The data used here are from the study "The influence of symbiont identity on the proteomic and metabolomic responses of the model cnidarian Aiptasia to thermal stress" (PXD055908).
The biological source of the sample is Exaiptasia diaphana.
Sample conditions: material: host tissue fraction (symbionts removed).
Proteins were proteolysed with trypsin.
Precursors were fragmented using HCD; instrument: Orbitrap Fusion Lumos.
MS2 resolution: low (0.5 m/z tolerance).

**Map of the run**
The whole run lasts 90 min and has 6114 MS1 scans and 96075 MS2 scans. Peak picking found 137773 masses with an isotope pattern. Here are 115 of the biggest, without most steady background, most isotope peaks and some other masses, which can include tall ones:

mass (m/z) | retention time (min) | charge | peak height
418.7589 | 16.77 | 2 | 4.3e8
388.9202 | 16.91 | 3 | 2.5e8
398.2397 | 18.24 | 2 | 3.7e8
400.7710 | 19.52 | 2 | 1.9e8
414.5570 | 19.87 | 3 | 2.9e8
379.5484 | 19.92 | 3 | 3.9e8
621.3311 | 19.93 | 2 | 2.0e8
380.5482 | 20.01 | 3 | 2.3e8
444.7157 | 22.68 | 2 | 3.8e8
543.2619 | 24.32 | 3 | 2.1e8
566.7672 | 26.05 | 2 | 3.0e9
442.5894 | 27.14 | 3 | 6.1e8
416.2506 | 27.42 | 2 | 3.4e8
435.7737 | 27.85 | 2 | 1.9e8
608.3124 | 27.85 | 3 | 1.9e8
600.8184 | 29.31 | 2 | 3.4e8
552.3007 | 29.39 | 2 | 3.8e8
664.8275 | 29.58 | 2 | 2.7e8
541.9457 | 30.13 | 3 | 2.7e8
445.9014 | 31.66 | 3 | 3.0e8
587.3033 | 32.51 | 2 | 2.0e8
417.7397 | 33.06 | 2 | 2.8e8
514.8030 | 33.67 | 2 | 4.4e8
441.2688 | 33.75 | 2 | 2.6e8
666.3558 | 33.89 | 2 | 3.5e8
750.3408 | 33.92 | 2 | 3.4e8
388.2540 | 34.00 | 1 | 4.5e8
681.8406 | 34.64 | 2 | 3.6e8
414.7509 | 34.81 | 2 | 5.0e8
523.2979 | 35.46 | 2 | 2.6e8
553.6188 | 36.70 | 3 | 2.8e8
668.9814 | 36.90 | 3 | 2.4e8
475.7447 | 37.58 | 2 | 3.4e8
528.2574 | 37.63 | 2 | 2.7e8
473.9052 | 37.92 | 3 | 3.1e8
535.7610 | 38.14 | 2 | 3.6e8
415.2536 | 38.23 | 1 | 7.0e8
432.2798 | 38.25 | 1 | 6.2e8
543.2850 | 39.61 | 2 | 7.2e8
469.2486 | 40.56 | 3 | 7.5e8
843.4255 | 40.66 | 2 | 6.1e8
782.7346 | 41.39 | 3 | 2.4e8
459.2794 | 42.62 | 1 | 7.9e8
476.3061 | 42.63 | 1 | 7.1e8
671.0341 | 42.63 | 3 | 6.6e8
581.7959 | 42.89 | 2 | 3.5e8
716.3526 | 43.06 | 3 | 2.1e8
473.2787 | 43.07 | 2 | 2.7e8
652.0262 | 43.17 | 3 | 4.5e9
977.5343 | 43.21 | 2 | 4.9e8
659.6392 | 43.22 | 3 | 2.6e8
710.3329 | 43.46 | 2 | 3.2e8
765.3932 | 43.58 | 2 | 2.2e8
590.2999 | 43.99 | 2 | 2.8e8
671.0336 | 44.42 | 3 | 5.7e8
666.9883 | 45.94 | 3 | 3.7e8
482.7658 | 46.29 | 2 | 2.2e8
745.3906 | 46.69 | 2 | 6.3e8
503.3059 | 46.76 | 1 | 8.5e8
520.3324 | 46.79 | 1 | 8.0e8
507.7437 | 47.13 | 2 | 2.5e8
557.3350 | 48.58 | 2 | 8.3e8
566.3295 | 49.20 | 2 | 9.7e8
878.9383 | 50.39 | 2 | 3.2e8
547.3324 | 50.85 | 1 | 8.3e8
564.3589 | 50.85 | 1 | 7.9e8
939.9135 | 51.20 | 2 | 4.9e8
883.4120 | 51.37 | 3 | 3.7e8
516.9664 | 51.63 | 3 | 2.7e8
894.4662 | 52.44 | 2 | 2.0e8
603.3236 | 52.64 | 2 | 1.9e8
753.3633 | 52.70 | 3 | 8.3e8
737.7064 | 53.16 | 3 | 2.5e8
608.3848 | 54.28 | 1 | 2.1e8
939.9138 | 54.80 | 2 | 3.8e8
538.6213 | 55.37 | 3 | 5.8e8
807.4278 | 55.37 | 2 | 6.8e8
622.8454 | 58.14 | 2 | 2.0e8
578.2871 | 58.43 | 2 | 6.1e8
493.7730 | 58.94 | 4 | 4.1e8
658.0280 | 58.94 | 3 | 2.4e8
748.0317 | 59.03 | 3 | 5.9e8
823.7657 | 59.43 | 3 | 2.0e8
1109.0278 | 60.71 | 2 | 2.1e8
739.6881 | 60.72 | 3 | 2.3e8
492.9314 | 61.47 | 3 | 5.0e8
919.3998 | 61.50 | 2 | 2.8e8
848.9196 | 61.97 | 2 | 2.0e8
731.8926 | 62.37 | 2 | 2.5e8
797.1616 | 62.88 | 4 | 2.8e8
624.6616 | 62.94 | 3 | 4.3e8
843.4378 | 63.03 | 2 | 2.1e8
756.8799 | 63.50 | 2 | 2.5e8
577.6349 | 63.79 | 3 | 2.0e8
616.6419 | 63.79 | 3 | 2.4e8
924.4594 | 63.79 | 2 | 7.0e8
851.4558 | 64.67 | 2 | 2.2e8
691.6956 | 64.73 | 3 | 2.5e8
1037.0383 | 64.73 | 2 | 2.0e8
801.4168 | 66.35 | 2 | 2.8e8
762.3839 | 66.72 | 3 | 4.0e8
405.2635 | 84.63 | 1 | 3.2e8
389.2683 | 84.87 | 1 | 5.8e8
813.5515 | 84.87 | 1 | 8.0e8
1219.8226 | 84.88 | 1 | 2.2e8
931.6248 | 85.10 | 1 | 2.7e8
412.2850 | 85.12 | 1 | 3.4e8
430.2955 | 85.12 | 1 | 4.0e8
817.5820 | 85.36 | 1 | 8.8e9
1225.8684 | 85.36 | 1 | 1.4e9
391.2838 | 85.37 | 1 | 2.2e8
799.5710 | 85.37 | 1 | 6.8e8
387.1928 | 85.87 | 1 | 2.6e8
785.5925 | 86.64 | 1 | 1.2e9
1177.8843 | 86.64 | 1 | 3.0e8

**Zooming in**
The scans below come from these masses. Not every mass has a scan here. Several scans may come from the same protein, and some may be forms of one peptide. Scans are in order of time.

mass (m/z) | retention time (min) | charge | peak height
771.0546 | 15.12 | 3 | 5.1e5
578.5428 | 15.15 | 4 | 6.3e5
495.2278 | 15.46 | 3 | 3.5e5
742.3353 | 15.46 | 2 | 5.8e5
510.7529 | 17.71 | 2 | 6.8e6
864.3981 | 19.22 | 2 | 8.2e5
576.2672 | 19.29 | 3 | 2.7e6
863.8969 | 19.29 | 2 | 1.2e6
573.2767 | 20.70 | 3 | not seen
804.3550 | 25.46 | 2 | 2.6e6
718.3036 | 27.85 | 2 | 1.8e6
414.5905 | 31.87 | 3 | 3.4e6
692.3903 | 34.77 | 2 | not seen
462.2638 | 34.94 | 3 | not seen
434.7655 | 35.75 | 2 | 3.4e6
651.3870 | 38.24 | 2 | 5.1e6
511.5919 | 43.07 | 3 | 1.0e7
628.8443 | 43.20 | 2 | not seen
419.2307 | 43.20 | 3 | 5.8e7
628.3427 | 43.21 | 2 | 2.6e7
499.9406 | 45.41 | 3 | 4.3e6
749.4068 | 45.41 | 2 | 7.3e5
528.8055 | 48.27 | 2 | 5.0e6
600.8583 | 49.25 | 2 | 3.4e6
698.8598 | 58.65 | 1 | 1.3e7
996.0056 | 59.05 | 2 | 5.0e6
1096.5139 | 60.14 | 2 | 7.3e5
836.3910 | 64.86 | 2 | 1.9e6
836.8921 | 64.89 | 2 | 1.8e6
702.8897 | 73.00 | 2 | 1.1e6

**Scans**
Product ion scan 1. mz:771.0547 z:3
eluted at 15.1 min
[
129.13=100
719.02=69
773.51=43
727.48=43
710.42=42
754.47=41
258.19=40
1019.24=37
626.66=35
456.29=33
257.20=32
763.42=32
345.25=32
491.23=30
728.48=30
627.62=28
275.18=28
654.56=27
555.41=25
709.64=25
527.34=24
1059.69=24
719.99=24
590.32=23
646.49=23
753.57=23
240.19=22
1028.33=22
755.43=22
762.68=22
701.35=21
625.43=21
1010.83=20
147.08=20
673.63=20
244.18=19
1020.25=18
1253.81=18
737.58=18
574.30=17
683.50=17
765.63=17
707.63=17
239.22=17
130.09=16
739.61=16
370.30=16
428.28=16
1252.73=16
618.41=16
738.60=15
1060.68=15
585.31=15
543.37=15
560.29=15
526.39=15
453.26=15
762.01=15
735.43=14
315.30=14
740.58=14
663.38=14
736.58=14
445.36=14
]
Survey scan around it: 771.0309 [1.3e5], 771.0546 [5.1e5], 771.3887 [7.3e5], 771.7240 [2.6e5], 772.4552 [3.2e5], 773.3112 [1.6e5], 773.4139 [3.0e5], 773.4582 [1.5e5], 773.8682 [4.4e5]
Peak identities:
| m/z | ion |
|---|---|
| 129.13 | y1-H2O or b2(2+) |
| 147.08 | y1 |
| 239.22 | b2-H2O |
| 240.19 | b2-NH3 |
| 257.20 | b2 |
| 258.19 | y2-NH3 |
| 275.18 | y2 |
| 370.30 | b3 |
| 491.23 | y4 |
| 585.31 | b5 |
| 590.32 | y5 |
| 626.66 | y11(2+) |
| 727.48 | y6 |
| 773.51 | a7 |
| 1019.24 | b18(2+) |
| 1028.33 | y18(2+) |
| 1059.69 | b9 |
| 1060.68 | b9+i |
| 1252.73 | y11 |
Peptide: KQLSKDTEEPSNNIHVTDQK (very strong)
Protein: Ras-related protein Rab-10 (A0A913XR21)

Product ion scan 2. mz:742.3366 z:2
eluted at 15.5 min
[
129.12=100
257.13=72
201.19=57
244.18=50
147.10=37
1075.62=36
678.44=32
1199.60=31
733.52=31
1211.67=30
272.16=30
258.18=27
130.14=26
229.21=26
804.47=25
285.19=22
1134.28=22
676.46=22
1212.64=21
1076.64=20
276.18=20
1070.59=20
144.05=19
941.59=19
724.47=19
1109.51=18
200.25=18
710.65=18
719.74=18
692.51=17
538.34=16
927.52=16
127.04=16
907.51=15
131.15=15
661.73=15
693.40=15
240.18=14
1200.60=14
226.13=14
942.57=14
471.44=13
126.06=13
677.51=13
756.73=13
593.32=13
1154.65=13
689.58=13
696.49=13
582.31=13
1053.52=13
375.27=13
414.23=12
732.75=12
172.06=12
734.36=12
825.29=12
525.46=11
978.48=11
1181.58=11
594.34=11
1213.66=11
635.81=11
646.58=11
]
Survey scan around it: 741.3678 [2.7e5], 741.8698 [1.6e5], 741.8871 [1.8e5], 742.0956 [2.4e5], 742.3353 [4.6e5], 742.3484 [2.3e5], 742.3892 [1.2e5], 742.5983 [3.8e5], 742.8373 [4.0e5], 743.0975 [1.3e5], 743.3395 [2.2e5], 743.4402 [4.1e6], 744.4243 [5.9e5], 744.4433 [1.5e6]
Peak identities:
| m/z | ion |
|---|---|
| 129.12 | y1-H2O |
| 144.05 | a1 |
| 147.10 | y1 |
| 172.06 | b1 |
| 257.13 | a2 |
| 276.18 | y2 |
| 285.19 | b2 |
| 375.27 | y3 |
| 414.23 | b3 |
| 471.44 | y8(2+) |
| 525.46 | b4-H2O |
| 804.47 | y7 |
| 941.59 | y8 |
| 942.57 | y8+i |
| 1053.52 | y9-NH3 |
| 1070.59 | y9 |
| 1109.51 | b9 |
| 1181.58 | y10-H2O |
| 1199.60 | y10 |
| 1200.60 | y10+i |
Peptide: (cam)-NIEEHANEDVEK (strong)
Protein: Ras-related protein Rab-10 (A0A913XR21)

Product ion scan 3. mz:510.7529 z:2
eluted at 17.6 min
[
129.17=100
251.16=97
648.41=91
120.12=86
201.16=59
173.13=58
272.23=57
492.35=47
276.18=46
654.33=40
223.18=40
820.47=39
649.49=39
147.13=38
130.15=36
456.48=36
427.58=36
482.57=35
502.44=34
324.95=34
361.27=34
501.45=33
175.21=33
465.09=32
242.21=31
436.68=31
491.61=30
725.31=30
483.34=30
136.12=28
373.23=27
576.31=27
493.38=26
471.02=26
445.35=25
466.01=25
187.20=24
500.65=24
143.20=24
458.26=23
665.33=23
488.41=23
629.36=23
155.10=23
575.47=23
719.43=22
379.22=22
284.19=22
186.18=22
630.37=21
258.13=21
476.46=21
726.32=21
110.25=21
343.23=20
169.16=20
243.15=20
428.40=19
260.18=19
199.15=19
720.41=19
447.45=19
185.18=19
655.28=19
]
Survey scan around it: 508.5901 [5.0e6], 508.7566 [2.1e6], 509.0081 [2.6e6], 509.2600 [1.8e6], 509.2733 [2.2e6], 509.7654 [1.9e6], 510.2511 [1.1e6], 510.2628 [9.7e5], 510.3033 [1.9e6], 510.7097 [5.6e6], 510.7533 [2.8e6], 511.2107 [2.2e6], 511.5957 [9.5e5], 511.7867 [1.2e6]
Peak identities: none made
Peptide: unknown

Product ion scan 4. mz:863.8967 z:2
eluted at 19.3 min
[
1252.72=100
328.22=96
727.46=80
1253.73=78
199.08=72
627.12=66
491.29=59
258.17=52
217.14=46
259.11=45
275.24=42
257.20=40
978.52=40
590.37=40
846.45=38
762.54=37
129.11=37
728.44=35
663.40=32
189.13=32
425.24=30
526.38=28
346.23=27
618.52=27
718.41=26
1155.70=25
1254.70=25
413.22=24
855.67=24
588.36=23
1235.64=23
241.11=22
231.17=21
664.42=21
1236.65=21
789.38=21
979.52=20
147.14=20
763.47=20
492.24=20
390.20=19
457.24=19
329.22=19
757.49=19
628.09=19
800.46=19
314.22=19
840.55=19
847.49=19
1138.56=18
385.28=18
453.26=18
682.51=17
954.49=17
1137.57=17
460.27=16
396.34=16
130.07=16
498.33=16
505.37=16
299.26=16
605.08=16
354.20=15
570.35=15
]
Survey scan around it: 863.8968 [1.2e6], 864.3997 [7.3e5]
Compared with scan 1, this peptide measures about 584.36 Da lighter. The peaks in common include that scan's y1, y2, y4, y5, y6, y11 and y11(2+).
Peak identities:
| m/z | ion |
|---|---|
| 129.11 | y1-H2O |
| 147.14 | y1 |
| 189.13 | a2 |
| 199.08 | b2-H2O |
| 217.14 | b2 |
| 257.20 | y2-H2O |
| 258.17 | y2-NH3 |
| 275.24 | y2 |
| 328.22 | b3-H2O |
| 346.23 | b3 |
| 390.20 | y3 |
| 457.24 | b4-H2O |
| 491.29 | y4 |
| 492.24 | y4+i |
| 590.37 | y5 |
| 627.12 | y11(2+) |
| 727.46 | y6 |
| 728.44 | y6+i |
| 840.55 | y7 |
| 954.49 | y8 |
| 1137.57 | b10 |
| 1155.70 | y10 |
| 1235.64 | y11-NH3 |
| 1236.65 | b11 |
| 1252.72 | y11 |
| 1253.73 | y11+i |
Peptide: DTEEPSNNIHVTDQK (very strong)
Protein: Ras-related protein Rab-10 (A0A913XR21)

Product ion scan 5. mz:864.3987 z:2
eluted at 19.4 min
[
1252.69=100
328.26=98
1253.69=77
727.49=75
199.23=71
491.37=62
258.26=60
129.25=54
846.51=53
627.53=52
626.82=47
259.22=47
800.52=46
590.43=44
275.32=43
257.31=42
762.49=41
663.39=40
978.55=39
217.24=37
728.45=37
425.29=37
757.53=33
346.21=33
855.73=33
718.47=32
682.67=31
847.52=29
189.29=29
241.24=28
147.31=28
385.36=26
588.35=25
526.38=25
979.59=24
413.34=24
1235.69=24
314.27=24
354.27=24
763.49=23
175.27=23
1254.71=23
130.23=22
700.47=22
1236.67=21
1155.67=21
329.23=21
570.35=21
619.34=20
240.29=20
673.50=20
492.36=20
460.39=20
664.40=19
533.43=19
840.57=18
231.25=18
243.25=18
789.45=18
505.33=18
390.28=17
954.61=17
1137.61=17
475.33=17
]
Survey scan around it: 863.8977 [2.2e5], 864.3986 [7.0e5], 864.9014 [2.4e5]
Peak identities:
| m/z | ion |
|---|---|
| 129.25 | y1-H2O |
| 147.31 | y1 |
| 189.29 | a2 |
| 199.23 | b2-H2O |
| 217.24 | b2 |
| 257.31 | y2-H2O |
| 275.32 | y2 |
| 328.26 | b3-H2O |
| 346.21 | b3 |
| 390.28 | y3 |
| 475.33 | b4 |
| 491.37 | y4 |
| 492.36 | y4+i |
| 590.43 | y5 |
| 626.82 | y11(2+) |
| 727.49 | y6 |
| 728.45 | y6+i |
| 840.57 | y7 |
| 954.61 | y8 |
| 1137.61 | b10 |
| 1155.67 | y10 |
| 1235.69 | y11-NH3 |
| 1236.67 | b11 |
| 1252.69 | y11 |
| 1253.69 | y11+i |
Peptide: DTEEPSNNIHVTDQK as its M+1 isotope (very strong)
Protein: Ras-related protein Rab-10 (A0A913XR21)

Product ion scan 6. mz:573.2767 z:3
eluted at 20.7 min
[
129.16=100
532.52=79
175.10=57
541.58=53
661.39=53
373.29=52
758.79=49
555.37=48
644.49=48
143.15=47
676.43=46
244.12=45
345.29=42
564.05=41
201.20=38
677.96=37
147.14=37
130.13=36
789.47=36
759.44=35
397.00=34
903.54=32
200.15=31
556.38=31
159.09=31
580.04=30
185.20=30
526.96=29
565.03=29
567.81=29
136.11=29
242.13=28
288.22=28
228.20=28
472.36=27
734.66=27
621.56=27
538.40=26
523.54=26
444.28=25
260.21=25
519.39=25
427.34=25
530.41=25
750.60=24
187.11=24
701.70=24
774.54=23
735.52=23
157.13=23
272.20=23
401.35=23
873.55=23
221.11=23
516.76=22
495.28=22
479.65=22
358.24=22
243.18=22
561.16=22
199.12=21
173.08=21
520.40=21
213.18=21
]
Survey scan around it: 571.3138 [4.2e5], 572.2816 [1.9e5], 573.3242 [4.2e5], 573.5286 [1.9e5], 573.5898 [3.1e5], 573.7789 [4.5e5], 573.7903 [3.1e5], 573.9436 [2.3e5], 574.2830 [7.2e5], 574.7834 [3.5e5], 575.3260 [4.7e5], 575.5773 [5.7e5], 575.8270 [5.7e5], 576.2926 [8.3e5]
Peak identities:
| m/z | ion |
|---|---|
| 129.16 | y1-H2O |
| 147.14 | y1 |
| 159.09 | immonium W |
| 200.15 | y2-H2O |
| 260.21 | a3 |
| 272.20 | b5(2+) |
| 288.22 | b3 |
| 345.29 | y5(2+) |
| 401.35 | b7(2+) |
| 444.28 | b4 |
| 580.04 | b10(2+) |
Peptide: DDGRVEEDLERWAK (moderate)
Protein: Photolyase/cryptochrome alpha/beta domain-containing protein (A0A913XIU7), if the peptide is right

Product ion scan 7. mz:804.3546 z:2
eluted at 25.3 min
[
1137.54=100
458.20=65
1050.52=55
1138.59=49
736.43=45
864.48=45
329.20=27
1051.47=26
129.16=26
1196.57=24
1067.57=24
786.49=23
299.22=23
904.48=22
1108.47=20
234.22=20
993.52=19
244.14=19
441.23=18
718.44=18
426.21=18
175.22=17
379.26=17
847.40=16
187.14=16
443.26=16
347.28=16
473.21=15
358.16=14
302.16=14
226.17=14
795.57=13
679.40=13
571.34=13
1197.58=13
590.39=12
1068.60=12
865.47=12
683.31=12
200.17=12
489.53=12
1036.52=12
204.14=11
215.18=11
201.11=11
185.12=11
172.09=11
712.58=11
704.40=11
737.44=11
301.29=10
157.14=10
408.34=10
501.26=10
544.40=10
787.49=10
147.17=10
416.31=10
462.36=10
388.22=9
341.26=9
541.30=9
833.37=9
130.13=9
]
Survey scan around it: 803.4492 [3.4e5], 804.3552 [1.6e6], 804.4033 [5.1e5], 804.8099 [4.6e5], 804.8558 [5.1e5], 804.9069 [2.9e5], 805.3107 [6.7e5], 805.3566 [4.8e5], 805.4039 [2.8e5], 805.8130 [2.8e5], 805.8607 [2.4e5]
Peak identities:
| m/z | ion |
|---|---|
| 157.14 | y1-H2O |
| 175.22 | y1 |
| 187.14 | b2 |
| 215.18 | y2-NH3 |
| 301.29 | b3 |
| 341.26 | b4-NH3 |
| 358.16 | b4 |
| 379.26 | y3 |
| 443.26 | a5 |
| 541.30 | b6-NH3 |
| 679.40 | y7 |
| 718.44 | y8-H2O |
| 736.43 | y8 |
| 737.44 | y8+i |
| 795.57 | precursor-H2O(2+) |
| 847.40 | y9-NH3 |
| 864.48 | y9 |
| 865.47 | y9+i |
| 993.52 | y10 |
| 1050.52 | y11 |
| 1051.47 | y11+i |
| 1137.54 | y12 |
| 1138.59 | y12+i |
Peptide: GENGLSGEQGGGGEFGR (very strong)
Protein: Uncharacterized protein (A0A913Y3A7)

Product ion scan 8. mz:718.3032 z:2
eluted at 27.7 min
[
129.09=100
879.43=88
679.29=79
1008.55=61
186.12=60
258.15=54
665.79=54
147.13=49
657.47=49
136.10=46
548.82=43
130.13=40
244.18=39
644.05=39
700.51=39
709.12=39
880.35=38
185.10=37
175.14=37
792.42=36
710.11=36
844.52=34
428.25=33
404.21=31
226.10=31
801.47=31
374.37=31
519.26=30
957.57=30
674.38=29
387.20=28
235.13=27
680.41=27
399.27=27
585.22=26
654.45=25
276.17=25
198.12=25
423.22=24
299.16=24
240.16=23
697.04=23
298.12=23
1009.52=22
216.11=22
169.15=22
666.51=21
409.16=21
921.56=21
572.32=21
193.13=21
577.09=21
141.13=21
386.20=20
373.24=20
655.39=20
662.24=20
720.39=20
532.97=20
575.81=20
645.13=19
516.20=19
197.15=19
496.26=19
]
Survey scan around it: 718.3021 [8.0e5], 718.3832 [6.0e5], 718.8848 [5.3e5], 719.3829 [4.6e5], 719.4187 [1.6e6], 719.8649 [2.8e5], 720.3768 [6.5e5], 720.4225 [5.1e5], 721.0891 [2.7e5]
Peak identities:
| m/z | ion |
|---|---|
| 129.09 | y1-H2O |
| 147.13 | y1 |
| 185.10 | b2 |
| 276.17 | y2 |
| 299.16 | b3 |
| 386.20 | y3-H2O |
| 387.20 | y3-NH3 |
| 404.21 | y3 |
| 428.25 | b4 |
| 519.26 | y4 |
| 662.24 | y5-NH3 |
| 679.29 | y5 |
| 680.41 | y5+i |
| 709.12 | precursor-H2O(2+) |
| 792.42 | y6 |
| 879.43 | y7 |
| 880.35 | y7+i |
| 1008.55 | y8 |
| 1009.52 | y8+i |
Peptide: (ac)-AANEESIC(cam)DQEK (very strong)
Protein: adenine phosphoribosyltransferase (A0A913X2D5)

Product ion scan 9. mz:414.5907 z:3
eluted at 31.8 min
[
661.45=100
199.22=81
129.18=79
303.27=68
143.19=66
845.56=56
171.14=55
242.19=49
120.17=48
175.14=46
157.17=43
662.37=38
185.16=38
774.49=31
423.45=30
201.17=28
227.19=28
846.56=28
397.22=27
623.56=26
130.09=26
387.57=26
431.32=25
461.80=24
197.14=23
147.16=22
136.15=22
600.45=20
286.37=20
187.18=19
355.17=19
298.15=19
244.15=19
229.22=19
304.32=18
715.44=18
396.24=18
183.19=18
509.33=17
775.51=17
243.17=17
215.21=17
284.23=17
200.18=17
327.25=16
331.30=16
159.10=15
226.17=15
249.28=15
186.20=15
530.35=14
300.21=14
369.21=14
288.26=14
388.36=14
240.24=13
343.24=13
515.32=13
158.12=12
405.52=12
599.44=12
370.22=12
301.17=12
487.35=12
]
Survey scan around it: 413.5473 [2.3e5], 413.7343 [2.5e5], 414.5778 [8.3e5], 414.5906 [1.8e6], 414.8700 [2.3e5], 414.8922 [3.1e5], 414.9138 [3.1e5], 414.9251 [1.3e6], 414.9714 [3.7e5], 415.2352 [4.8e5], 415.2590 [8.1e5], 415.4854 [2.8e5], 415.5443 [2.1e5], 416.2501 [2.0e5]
Peak identities:
| m/z | ion |
|---|---|
| 157.17 | y1-H2O |
| 175.14 | y1 |
| 199.22 | a2 |
| 227.19 | b2 |
| 298.15 | b3 |
| 303.27 | y2 |
| 331.30 | y6(2+) |
| 397.22 | b4 |
| 423.45 | y8(2+) |
| 661.45 | y6 |
| 662.37 | y6+i |
| 774.49 | y7 |
| 775.51 | y7+i |
| 845.56 | y8 |
| 846.56 | y8+i |
Peptide: IIAVAIGSVDKR (very strong)
Protein: Uncharacterized protein (A0A913Y3A7)

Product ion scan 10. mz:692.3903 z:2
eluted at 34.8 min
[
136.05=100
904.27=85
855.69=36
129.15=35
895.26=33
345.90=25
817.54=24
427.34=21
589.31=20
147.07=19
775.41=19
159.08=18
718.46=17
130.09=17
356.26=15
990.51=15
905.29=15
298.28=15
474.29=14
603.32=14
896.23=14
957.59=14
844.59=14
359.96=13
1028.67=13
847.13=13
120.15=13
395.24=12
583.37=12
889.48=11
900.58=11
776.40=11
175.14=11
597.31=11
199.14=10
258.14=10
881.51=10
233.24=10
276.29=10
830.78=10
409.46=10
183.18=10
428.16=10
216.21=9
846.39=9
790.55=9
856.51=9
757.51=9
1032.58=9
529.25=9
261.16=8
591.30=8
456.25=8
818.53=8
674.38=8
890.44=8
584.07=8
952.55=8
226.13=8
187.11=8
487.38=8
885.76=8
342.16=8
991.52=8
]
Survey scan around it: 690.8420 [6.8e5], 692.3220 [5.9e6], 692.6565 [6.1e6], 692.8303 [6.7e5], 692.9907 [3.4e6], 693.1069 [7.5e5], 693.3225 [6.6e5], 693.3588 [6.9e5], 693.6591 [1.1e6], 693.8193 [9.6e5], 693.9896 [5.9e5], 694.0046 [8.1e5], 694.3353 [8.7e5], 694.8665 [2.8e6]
Peak identities:
| m/z | ion |
|---|---|
| 120.15 | immonium F |
| 129.15 | y1-H2O |
| 147.07 | y1 |
| 356.26 | b3 |
| 427.34 | b4 |
| 583.37 | y10(2+) or a6 |
| 844.59 | y7 |
| 957.59 | y8 |
| 1028.67 | y9 |
Peptide: AFHALAEDILRK (very strong)
Protein: Ras-related protein Rab-10 (A0A913XR21)

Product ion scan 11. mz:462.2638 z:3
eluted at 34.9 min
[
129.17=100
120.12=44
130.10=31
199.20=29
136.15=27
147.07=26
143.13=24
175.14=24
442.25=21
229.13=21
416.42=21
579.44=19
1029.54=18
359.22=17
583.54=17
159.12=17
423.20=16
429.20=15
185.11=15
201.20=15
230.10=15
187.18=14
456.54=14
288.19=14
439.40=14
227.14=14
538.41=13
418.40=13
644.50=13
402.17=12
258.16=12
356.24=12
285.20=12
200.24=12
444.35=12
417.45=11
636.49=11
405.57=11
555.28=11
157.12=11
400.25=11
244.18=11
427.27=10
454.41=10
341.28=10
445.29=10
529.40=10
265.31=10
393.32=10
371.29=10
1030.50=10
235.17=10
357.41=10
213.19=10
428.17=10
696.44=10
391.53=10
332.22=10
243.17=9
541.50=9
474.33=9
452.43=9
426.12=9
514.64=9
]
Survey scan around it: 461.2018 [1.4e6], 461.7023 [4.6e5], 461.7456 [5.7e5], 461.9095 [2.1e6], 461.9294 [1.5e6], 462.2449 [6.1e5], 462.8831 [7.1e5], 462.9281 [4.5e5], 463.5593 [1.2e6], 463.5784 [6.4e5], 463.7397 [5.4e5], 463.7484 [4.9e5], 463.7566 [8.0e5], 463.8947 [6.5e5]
Peak identities:
| m/z | ion |
|---|---|
| 120.12 | immonium F |
| 129.17 | y1-H2O |
| 147.07 | y1 |
| 201.20 | b2-H2O |
| 265.31 | y4(2+) |
| 285.20 | y2-H2O |
| 356.24 | b3 |
| 416.42 | y3 |
| 427.27 | b4 |
| 529.40 | y4 |
| 541.50 | b10(2+) |
| 583.54 | y10(2+) |
| 644.50 | y5 |
Peptide: AFHALAEDILRK as its M+1 isotope (very strong)
Protein: Ras-related protein Rab-10 (A0A913XR21)

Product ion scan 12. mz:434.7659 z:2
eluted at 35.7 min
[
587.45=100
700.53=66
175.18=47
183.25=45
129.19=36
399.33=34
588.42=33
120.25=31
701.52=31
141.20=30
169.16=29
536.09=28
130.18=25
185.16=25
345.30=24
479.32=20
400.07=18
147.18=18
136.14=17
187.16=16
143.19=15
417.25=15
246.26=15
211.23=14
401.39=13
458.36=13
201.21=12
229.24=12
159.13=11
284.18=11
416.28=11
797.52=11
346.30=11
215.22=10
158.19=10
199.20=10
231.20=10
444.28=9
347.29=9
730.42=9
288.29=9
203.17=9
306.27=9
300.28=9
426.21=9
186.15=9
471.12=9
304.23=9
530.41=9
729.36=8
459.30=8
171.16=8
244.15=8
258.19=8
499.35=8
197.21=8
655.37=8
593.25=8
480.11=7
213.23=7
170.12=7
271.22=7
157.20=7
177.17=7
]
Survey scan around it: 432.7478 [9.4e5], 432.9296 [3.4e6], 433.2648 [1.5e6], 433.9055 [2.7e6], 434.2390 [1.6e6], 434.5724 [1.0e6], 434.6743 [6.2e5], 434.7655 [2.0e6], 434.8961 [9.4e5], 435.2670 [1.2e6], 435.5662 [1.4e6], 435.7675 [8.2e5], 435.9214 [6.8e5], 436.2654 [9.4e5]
Peak identities:
| m/z | ion |
|---|---|
| 141.20 | a2 |
| 157.20 | y1-H2O |
| 158.19 | y1-NH3 |
| 169.16 | b2 |
| 175.18 | y1 |
| 271.22 | y2-NH3 |
| 288.29 | y2 |
| 399.33 | y7(2+) |
| 401.39 | y3 |
| 530.41 | y4 |
| 587.45 | y5 |
| 588.42 | y5+i |
| 700.53 | y6 |
| 701.52 | y6+i |
| 797.52 | y7 |
Peptide: APIGELLR (very strong)
Protein: AP-3 complex subunit beta (A0A913Y403)

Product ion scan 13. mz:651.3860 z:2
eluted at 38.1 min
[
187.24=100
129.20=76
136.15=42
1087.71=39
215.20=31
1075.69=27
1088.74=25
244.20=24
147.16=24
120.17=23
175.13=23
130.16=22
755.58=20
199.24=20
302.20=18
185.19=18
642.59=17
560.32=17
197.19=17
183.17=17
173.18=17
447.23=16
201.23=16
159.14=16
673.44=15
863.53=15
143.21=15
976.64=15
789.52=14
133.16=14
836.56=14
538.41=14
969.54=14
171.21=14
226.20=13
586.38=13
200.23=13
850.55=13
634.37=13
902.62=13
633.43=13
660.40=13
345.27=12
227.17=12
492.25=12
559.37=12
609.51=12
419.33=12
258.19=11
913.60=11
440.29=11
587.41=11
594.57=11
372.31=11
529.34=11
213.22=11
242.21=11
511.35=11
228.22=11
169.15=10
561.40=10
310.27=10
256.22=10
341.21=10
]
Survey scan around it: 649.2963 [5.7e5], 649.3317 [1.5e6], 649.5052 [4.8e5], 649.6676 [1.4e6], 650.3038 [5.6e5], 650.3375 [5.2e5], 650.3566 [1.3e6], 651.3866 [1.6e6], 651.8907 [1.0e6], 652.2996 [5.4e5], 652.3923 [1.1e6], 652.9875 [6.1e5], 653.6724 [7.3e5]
Peak identities:
| m/z | ion |
|---|---|
| 129.20 | y1-H2O |
| 147.16 | y1 |
| 187.24 | a2 |
| 197.19 | b2-H2O |
| 215.20 | b2 |
| 302.20 | b3 |
| 529.34 | b6-H2O |
| 559.37 | y5 |
| 642.59 | precursor-H2O(2+) |
| 755.58 | y7 |
| 913.60 | y9 |
| 1087.71 | y11 |
| 1088.74 | y11+i |
Peptide: TISSGTPVLVTVK (very strong)
Protein: AP-3 complex subunit beta (A0A913Y403)

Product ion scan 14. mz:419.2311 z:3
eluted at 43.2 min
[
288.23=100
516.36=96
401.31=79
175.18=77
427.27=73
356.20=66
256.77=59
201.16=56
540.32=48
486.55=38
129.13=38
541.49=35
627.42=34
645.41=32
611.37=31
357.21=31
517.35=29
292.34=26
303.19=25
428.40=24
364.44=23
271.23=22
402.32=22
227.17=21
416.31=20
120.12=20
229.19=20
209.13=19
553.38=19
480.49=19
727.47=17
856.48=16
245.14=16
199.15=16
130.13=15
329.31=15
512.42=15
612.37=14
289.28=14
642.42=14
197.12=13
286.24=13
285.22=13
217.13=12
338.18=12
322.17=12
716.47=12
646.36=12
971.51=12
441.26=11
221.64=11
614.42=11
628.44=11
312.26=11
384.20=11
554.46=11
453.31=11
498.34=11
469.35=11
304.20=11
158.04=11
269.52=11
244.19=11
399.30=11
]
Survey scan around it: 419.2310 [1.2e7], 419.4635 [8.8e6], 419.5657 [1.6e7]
Against scan 10, this peptide measures about 128.09 Da lighter. The peaks in common include that scan's b3 and b4. Shifted by that mass: that scan's y7 to 716.47 (y6 here).
Peak identities:
| m/z | ion |
|---|---|
| 120.12 | immonium F |
| 175.18 | y1 |
| 201.16 | b2-H2O or y3(2+) |
| 288.23 | y2 |
| 338.18 | b3-H2O |
| 356.20 | b3 |
| 401.31 | y3 |
| 402.32 | y3+i |
| 427.27 | b4 |
| 498.34 | y4-H2O |
| 516.36 | y4 |
| 517.35 | y4+i |
| 540.32 | b5 |
| 611.37 | b6 |
| 612.37 | b6+i |
| 645.41 | y5 |
| 646.36 | y5+i |
| 716.47 | y6 |
Peptide: AFHALAEDILR (very strong)
Protein: Ras-related protein Rab-10 (A0A913XR21)

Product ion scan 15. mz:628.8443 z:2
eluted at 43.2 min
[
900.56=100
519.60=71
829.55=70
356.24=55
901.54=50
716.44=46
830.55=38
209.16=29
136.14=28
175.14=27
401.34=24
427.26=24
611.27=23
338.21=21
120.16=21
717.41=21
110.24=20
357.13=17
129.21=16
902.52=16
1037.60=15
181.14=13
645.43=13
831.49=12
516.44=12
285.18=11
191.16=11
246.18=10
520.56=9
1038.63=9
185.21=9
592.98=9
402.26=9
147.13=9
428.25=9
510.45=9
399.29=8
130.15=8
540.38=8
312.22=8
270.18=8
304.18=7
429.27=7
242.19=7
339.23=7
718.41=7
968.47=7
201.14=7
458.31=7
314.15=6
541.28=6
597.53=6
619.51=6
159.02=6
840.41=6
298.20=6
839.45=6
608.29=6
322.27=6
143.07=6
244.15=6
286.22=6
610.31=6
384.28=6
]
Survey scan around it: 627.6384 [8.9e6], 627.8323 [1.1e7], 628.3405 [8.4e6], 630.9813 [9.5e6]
Peak identities:
| m/z | ion |
|---|---|
| 110.24 | immonium H |
| 120.16 | immonium F |
| 175.14 | y1 |
| 191.16 | a2 |
| 201.14 | b2-H2O |
| 270.18 | y2-H2O |
| 338.21 | b3-H2O |
| 356.24 | b3 |
| 357.13 | b3+i |
| 384.28 | y3-NH3 |
| 399.29 | a4 |
| 401.34 | y3 |
| 402.26 | y3+i |
| 427.26 | b4 |
| 428.25 | b4+i |
| 510.45 | y9-H2O(2+) |
| 516.44 | y4 |
| 519.60 | y9(2+) |
| 540.38 | b5 |
| 592.98 | y10(2+) |
| 611.27 | b6 |
| 619.51 | precursor-H2O(2+) |
| 645.43 | y5 |
| 716.44 | y6 |
| 717.41 | y6+i |
| 829.55 | y7 |
| 830.55 | y7+i |
| 900.56 | y8 |
| 901.54 | y8+i |
| 968.47 | b9 |
| 1037.60 | y9 |
| 1038.63 | y9+i |
Peptide: AFHALAEDILR as its M+1 isotope (very strong)
Protein: Ras-related protein Rab-10 (A0A913XR21)

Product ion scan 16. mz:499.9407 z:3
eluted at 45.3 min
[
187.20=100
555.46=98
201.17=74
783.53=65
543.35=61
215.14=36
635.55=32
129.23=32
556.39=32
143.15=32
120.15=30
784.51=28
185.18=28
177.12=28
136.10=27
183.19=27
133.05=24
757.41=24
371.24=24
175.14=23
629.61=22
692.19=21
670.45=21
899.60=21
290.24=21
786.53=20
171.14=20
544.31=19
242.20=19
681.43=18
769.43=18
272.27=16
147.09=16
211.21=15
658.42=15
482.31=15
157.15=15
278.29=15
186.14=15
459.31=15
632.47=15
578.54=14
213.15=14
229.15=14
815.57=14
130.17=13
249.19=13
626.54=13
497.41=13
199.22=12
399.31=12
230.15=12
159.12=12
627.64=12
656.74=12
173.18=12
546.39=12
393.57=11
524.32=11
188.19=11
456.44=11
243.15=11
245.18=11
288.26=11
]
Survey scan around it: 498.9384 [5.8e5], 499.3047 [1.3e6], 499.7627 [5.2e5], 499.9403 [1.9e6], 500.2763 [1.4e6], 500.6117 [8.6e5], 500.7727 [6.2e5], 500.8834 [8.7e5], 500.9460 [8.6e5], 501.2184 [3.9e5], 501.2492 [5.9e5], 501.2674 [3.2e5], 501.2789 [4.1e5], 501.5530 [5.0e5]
Peak identities:
| m/z | ion |
|---|---|
| 157.15 | y1-H2O |
| 175.14 | y1 |
| 201.17 | a2 |
| 211.21 | b2-H2O |
| 229.15 | b2 |
| 288.26 | y2 |
| 543.35 | y5 |
| 544.31 | y5+i |
| 555.46 | y10(2+) |
| 635.55 | y11(2+) |
| 658.42 | y6 |
| 692.19 | y12(2+) |
| 786.53 | y7 |
| 899.60 | y8 |
Peptide: DIC(cam)PILKDPSALR (very strong)
Protein: adenine phosphoribosyltransferase (A0A913X2D5)

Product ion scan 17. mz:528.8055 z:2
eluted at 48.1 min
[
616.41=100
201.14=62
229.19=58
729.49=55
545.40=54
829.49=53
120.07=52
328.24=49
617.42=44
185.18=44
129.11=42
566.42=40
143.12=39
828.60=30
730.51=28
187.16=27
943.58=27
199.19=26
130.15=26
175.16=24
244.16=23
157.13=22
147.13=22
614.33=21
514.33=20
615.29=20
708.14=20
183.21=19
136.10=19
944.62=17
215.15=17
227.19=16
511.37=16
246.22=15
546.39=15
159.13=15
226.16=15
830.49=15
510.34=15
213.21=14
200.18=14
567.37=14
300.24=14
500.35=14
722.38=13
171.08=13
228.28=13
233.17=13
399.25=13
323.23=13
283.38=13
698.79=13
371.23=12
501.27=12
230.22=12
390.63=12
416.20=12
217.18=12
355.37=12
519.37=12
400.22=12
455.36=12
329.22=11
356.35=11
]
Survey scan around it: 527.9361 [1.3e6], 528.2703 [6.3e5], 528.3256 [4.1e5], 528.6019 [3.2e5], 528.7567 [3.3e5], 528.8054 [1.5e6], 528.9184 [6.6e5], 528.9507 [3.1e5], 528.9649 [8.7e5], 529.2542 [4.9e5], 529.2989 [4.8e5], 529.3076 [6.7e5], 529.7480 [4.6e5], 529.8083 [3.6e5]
Peak identities:
| m/z | ion |
|---|---|
| 157.13 | y1-H2O |
| 175.16 | y1 |
| 201.14 | a2 |
| 229.19 | b2 |
| 246.22 | y2 |
| 300.24 | a3 |
| 328.24 | b3 |
| 545.40 | y5 |
| 546.39 | y5+i |
| 616.41 | y6 |
| 617.42 | y6+i |
| 729.49 | y7 |
| 730.51 | y7+i |
| 828.60 | y8 |
| 943.58 | y9 |
| 944.62 | y9+i |
Peptide: IDVIAGLEAR (very strong)
Protein: adenine phosphoribosyltransferase (A0A913X2D5)

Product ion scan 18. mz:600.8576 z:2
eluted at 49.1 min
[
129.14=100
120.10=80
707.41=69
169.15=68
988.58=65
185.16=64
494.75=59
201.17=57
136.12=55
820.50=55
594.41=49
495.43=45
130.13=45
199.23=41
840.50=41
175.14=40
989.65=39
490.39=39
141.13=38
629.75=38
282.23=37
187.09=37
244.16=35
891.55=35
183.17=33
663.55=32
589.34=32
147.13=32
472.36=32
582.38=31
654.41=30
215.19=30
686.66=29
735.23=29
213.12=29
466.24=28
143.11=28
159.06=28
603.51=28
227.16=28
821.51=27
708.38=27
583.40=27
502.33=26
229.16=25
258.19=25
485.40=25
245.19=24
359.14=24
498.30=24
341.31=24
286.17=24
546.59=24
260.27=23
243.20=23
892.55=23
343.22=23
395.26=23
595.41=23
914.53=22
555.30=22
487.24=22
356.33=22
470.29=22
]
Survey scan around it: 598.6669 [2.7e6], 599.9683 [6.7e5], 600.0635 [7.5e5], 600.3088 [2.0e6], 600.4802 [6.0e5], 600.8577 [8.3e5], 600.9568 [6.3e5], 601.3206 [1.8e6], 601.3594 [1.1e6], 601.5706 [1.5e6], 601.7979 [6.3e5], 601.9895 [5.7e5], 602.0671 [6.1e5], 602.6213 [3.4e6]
Peak identities:
| m/z | ion |
|---|---|
| 136.12 | immonium Y |
| 175.14 | y1 |
| 185.16 | a2 |
| 213.12 | b2 |
| 215.19 | y2-NH3 |
| 282.23 | a3 |
| 286.17 | y3-NH3 |
| 466.24 | y4 |
| 494.75 | y9(2+) |
| 594.41 | y5 |
| 595.41 | y5+i |
| 707.41 | y6 |
| 708.38 | y6+i |
| 820.50 | y7 |
| 821.51 | y7+i |
| 891.55 | y8 |
| 892.55 | y8+i |
| 988.58 | y9 |
| 989.65 | y9+i |
Peptide: LVPAIIQYAGR (very strong)
Protein: Vacuolar protein sorting-associated protein 45 (A0A913Y575)

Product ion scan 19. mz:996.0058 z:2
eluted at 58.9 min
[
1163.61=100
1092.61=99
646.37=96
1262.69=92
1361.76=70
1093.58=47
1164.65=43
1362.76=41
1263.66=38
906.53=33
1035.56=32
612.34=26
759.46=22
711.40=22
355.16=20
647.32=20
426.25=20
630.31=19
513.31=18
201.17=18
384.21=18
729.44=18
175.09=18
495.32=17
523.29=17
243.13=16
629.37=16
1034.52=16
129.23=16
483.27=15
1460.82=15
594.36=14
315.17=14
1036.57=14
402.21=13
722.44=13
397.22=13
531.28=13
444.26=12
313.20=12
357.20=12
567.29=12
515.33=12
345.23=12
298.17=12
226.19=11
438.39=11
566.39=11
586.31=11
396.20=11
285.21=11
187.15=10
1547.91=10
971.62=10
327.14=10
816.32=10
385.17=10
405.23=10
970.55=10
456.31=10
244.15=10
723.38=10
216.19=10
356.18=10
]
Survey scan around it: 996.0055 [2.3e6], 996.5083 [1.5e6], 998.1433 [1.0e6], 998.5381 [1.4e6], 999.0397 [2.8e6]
Peak identities:
| m/z | ion |
|---|---|
| 175.09 | y1 |
| 201.17 | a2 |
| 298.17 | b3-H2O |
| 345.23 | a4 |
| 355.16 | b4-H2O |
| 405.23 | y3 |
| 426.25 | b5-H2O |
| 444.26 | b5 |
| 513.31 | b6-H2O |
| 531.28 | b6 |
| 612.34 | b7-H2O |
| 629.37 | y6-NH3 |
| 630.31 | b7 |
| 646.37 | y6 |
| 647.32 | y6+i |
| 711.40 | b8-H2O |
| 729.44 | b8 |
| 759.46 | y7 |
| 906.53 | y8 |
| 1035.56 | y9 |
| 1036.57 | y9+i |
| 1092.61 | y10 |
| 1093.58 | y10+i |
| 1163.61 | y11 |
| 1164.65 | y11+i |
| 1262.69 | y12 |
| 1263.66 | y12+i |
| 1361.76 | y13 |
| 1362.76 | y13+i |
| 1460.82 | y14 |
| 1547.91 | y15 |
Peptide: EVSGASVVVAGEFLPGSTER (very strong)
Protein: K Homology domain-containing protein (A0A913Y9Q2)

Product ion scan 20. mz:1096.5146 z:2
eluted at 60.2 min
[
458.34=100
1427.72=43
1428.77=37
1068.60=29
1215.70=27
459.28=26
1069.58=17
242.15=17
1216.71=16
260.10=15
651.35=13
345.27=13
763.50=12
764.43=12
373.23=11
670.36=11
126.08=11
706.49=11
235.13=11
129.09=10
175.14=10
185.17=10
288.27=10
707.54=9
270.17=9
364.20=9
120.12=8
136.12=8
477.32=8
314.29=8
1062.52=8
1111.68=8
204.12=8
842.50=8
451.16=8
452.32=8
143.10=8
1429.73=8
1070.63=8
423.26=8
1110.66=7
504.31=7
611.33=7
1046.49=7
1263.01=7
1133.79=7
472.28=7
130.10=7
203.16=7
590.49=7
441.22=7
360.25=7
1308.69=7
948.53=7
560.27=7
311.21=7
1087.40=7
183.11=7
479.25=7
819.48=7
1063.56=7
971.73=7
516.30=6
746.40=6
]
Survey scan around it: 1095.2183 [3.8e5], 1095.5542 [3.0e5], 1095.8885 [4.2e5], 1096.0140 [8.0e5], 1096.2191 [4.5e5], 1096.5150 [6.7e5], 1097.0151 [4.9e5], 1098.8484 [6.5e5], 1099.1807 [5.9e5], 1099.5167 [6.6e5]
Peak identities:
| m/z | ion |
|---|---|
| 120.12 | immonium F |
| 136.12 | immonium Y |
| 175.14 | y1 |
| 260.10 | a3 |
| 270.17 | b3-H2O |
| 288.27 | b3 |
| 423.26 | a4 |
| 441.22 | y4-NH3 |
| 451.16 | b4 |
| 458.34 | y4 |
| 459.28 | y4+i |
| 504.31 | b5-H2O |
| 651.35 | b6 |
| 670.36 | y6 |
| 746.40 | b7-H2O |
| 764.43 | b7 |
| 842.50 | y8 |
| 948.53 | a9 |
| 971.73 | y9 |
| 1068.60 | y10 |
| 1069.58 | y10+i |
| 1215.70 | y11 |
| 1216.71 | y11+i |
| 1427.72 | y13 |
| 1428.77 | y13+i |
Peptide: ATDYAELPDFPETAPDPSVR as its M+1 isotope (very strong)
Protein: AP-3 complex subunit beta (A0A913Y403)

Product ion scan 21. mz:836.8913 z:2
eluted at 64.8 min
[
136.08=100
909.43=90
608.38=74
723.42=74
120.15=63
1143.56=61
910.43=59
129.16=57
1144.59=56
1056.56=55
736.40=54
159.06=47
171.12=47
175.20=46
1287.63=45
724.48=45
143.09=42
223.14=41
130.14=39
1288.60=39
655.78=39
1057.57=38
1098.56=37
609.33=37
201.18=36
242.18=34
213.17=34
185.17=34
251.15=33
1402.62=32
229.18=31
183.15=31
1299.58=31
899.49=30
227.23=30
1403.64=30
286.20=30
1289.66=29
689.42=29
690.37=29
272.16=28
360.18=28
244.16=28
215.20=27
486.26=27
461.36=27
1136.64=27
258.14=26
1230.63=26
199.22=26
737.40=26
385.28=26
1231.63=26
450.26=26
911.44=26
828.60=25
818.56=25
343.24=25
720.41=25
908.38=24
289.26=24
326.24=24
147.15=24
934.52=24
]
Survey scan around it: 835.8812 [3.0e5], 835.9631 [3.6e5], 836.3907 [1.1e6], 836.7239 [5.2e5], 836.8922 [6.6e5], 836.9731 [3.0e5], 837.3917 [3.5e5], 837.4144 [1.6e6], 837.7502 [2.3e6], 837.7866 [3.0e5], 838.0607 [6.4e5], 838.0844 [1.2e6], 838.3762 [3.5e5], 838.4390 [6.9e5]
Peak identities:
| m/z | ion |
|---|---|
| 120.15 | immonium F |
| 143.09 | a2 |
| 159.06 | immonium W |
| 171.12 | b2 |
| 175.20 | y1 |
| 242.18 | a3 |
| 286.20 | y2-NH3 |
| 343.24 | y3-NH3 |
| 360.18 | y3 |
| 385.28 | b4 |
| 461.36 | y4 |
| 608.38 | y5 |
| 609.33 | y5+i |
| 723.42 | y6 |
| 724.48 | y6+i |
| 909.43 | y7 |
| 910.43 | y7+i |
| 1056.56 | y8 |
| 1057.57 | y8+i |
| 1143.56 | y9 |
| 1144.59 | y9+i |
| 1230.63 | y10 |
| 1231.63 | y10+i |
| 1287.63 | y11 |
| 1288.60 | y11+i |
| 1402.62 | y12 |
| 1403.64 | y12+i |
Peptide: IGVDGSSFWDFTGQR as its M+1 isotope (very strong)
Protein: Uncharacterized protein (A0A913WPW1)

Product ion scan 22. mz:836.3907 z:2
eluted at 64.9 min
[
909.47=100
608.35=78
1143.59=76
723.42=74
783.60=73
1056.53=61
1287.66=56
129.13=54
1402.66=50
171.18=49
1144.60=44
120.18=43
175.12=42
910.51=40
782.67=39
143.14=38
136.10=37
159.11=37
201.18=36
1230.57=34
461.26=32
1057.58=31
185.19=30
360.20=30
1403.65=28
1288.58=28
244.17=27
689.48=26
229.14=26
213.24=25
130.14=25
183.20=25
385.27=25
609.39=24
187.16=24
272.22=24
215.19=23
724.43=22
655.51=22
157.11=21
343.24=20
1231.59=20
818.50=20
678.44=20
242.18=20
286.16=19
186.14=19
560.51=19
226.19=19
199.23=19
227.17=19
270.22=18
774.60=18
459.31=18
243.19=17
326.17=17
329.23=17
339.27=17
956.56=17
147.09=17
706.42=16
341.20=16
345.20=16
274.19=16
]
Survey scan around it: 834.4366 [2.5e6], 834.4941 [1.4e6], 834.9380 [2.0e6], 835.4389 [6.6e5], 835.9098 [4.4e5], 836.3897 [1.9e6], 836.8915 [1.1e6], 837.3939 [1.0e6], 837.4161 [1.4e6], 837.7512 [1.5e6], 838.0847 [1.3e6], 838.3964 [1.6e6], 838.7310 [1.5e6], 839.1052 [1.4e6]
Peak identities:
| m/z | ion |
|---|---|
| 120.18 | immonium F |
| 143.14 | a2 |
| 157.11 | y1-H2O |
| 159.11 | immonium W |
| 171.18 | b2 |
| 175.12 | y1 |
| 242.18 | a3 |
| 270.22 | b3 |
| 286.16 | y2-NH3 |
| 343.24 | y3-NH3 |
| 360.20 | y3 |
| 385.27 | b4 |
| 461.26 | y4 |
| 608.35 | y5 |
| 609.39 | y5+i |
| 706.42 | y6-NH3 |
| 723.42 | y6 |
| 724.43 | y6+i |
| 909.47 | y7 |
| 910.51 | y7+i |
| 1056.53 | y8 |
| 1057.58 | y8+i |
| 1143.59 | y9 |
| 1144.60 | y9+i |
| 1230.57 | y10 |
| 1231.59 | y10+i |
| 1287.66 | y11 |
| 1288.58 | y11+i |
| 1402.66 | y12 |
| 1403.65 | y12+i |
Peptide: IGVDGSSFWDFTGQR (very strong)
Protein: Uncharacterized protein (A0A913WPW1)

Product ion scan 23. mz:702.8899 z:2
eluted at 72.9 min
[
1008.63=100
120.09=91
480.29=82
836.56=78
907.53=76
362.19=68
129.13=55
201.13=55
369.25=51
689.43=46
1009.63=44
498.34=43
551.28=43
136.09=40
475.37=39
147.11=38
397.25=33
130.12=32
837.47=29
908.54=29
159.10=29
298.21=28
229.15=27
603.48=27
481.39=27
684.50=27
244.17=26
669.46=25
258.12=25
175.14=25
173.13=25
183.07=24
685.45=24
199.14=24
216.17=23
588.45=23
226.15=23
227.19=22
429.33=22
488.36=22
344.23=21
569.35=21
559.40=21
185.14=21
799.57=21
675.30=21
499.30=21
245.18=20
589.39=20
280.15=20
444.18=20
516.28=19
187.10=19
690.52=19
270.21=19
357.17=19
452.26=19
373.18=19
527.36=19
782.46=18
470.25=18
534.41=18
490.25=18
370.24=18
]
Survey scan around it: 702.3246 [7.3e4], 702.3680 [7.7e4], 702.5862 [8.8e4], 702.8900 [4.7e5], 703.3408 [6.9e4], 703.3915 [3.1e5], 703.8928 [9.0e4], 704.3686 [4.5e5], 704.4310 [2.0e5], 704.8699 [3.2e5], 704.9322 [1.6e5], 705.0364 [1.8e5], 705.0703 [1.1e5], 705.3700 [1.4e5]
Peak identities:
| m/z | ion |
|---|---|
| 120.09 | immonium F |
| 129.13 | y1-H2O |
| 147.11 | y1 |
| 199.14 | b2 |
| 270.21 | a3 |
| 280.15 | b3-H2O |
| 298.21 | b3 |
| 344.23 | y3-H2O |
| 362.19 | y3 |
| 369.25 | a4 |
| 397.25 | b4 |
| 470.25 | a5 |
| 475.37 | y4 |
| 480.29 | b5-H2O |
| 481.39 | b5-H2O+i |
| 498.34 | b5 |
| 569.35 | b6 |
| 588.45 | y5 |
| 689.43 | y6 |
| 690.52 | y6+i |
| 836.56 | y7 |
| 837.47 | y7+i |
| 907.53 | y8 |
| 908.54 | y8+i |
| 1008.63 | y9 |
| 1009.63 | y9+i |
Peptide: (pyro)-QSVVTAFTLISQK (very strong)
Protein: K Homology domain-containing protein (A0A913Y9Q2)

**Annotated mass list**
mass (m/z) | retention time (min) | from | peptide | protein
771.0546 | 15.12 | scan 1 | KQLSKDTEEPSNNIHVTDQK | Ras-related protein Rab-10 (A0A913XR21)
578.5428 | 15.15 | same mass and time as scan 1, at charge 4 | KQLSKDTEEPSNNIHVTDQK | Ras-related protein Rab-10 (A0A913XR21)
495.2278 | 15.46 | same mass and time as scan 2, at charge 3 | (cam)-NIEEHANEDVEK | Ras-related protein Rab-10 (A0A913XR21)
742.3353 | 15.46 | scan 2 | (cam)-NIEEHANEDVEK | Ras-related protein Rab-10 (A0A913XR21)
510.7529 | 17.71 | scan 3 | unknown | -
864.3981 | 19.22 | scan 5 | DTEEPSNNIHVTDQK as its M+1 isotope | Ras-related protein Rab-10 (A0A913XR21)
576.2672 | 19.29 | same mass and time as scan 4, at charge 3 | DTEEPSNNIHVTDQK | Ras-related protein Rab-10 (A0A913XR21)
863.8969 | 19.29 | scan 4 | DTEEPSNNIHVTDQK | Ras-related protein Rab-10 (A0A913XR21)
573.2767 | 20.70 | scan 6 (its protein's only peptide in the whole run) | DDGRVEEDLERWAK (uncertain) | Photolyase/cryptochrome alpha/beta domain-containing protein (A0A913XIU7), if the peptide is right (rests on one peptide)
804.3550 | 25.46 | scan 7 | GENGLSGEQGGGGEFGR | Uncharacterized protein (A0A913Y3A7)
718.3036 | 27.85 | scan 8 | (ac)-AANEESIC(cam)DQEK | adenine phosphoribosyltransferase (A0A913X2D5)
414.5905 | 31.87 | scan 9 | IIAVAIGSVDKR | Uncharacterized protein (A0A913Y3A7)
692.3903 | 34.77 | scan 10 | AFHALAEDILRK | Ras-related protein Rab-10 (A0A913XR21)
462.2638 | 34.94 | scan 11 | AFHALAEDILRK as its M+1 isotope | Ras-related protein Rab-10 (A0A913XR21)
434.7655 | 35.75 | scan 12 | APIGELLR | AP-3 complex subunit beta (A0A913Y403)
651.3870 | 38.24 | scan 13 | TISSGTPVLVTVK | AP-3 complex subunit beta (A0A913Y403)
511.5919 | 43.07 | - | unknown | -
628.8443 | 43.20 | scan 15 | AFHALAEDILR as its M+1 isotope | Ras-related protein Rab-10 (A0A913XR21)
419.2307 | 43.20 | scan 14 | AFHALAEDILR | Ras-related protein Rab-10 (A0A913XR21)
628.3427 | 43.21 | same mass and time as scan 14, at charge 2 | AFHALAEDILR | Ras-related protein Rab-10 (A0A913XR21)
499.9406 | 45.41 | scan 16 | DIC(cam)PILKDPSALR | adenine phosphoribosyltransferase (A0A913X2D5)
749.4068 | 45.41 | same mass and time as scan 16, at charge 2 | DIC(cam)PILKDPSALR | adenine phosphoribosyltransferase (A0A913X2D5)
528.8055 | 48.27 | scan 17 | IDVIAGLEAR | adenine phosphoribosyltransferase (A0A913X2D5)
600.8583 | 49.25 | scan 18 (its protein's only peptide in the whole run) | LVPAIIQYAGR | Vacuolar protein sorting-associated protein 45 (A0A913Y575) (rests on one peptide)
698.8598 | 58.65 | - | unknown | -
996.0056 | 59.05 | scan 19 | EVSGASVVVAGEFLPGSTER | K Homology domain-containing protein (A0A913Y9Q2)
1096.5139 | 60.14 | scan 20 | ATDYAELPDFPETAPDPSVR as its M+1 isotope | AP-3 complex subunit beta (A0A913Y403)
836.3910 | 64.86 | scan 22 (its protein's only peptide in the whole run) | IGVDGSSFWDFTGQR | Uncharacterized protein (A0A913WPW1) (rests on one peptide)
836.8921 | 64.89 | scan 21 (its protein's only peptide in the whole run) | IGVDGSSFWDFTGQR as its M+1 isotope | Uncharacterized protein (A0A913WPW1) (rests on one peptide)
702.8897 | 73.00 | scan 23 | (pyro)-QSVVTAFTLISQK | K Homology domain-containing protein (A0A913Y9Q2)

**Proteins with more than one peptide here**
- Scans 1, 2, 4, 5, 10, 11, 14 and 15: 5 peptides of Ras-related protein Rab-10 (A0A913XR21). These scans cover residues 106-117 and 162-192 of its 200 residues.
- Scans 7 and 9: 2 peptides of Uncharacterized protein (A0A913Y3A7). These scans cover residues 1109-1120 and 1472-1488 of its 1983 residues.
- Scans 8, 16 and 17: 3 peptides of adenine phosphoribosyltransferase (A0A913X2D5). These scans cover residues 2-13, 37-49 and 66-75 of its 163 residues.
- Scans 12, 13 and 20: 3 peptides of AP-3 complex subunit beta (A0A913Y403). These scans cover residues 624-643, 942-949 and 1015-1027 of its 1059 residues.
- Scans 19 and 23: 2 peptides of K Homology domain-containing protein (A0A913Y9Q2). These scans cover residues 80-92 and 136-155 of its 345 residues.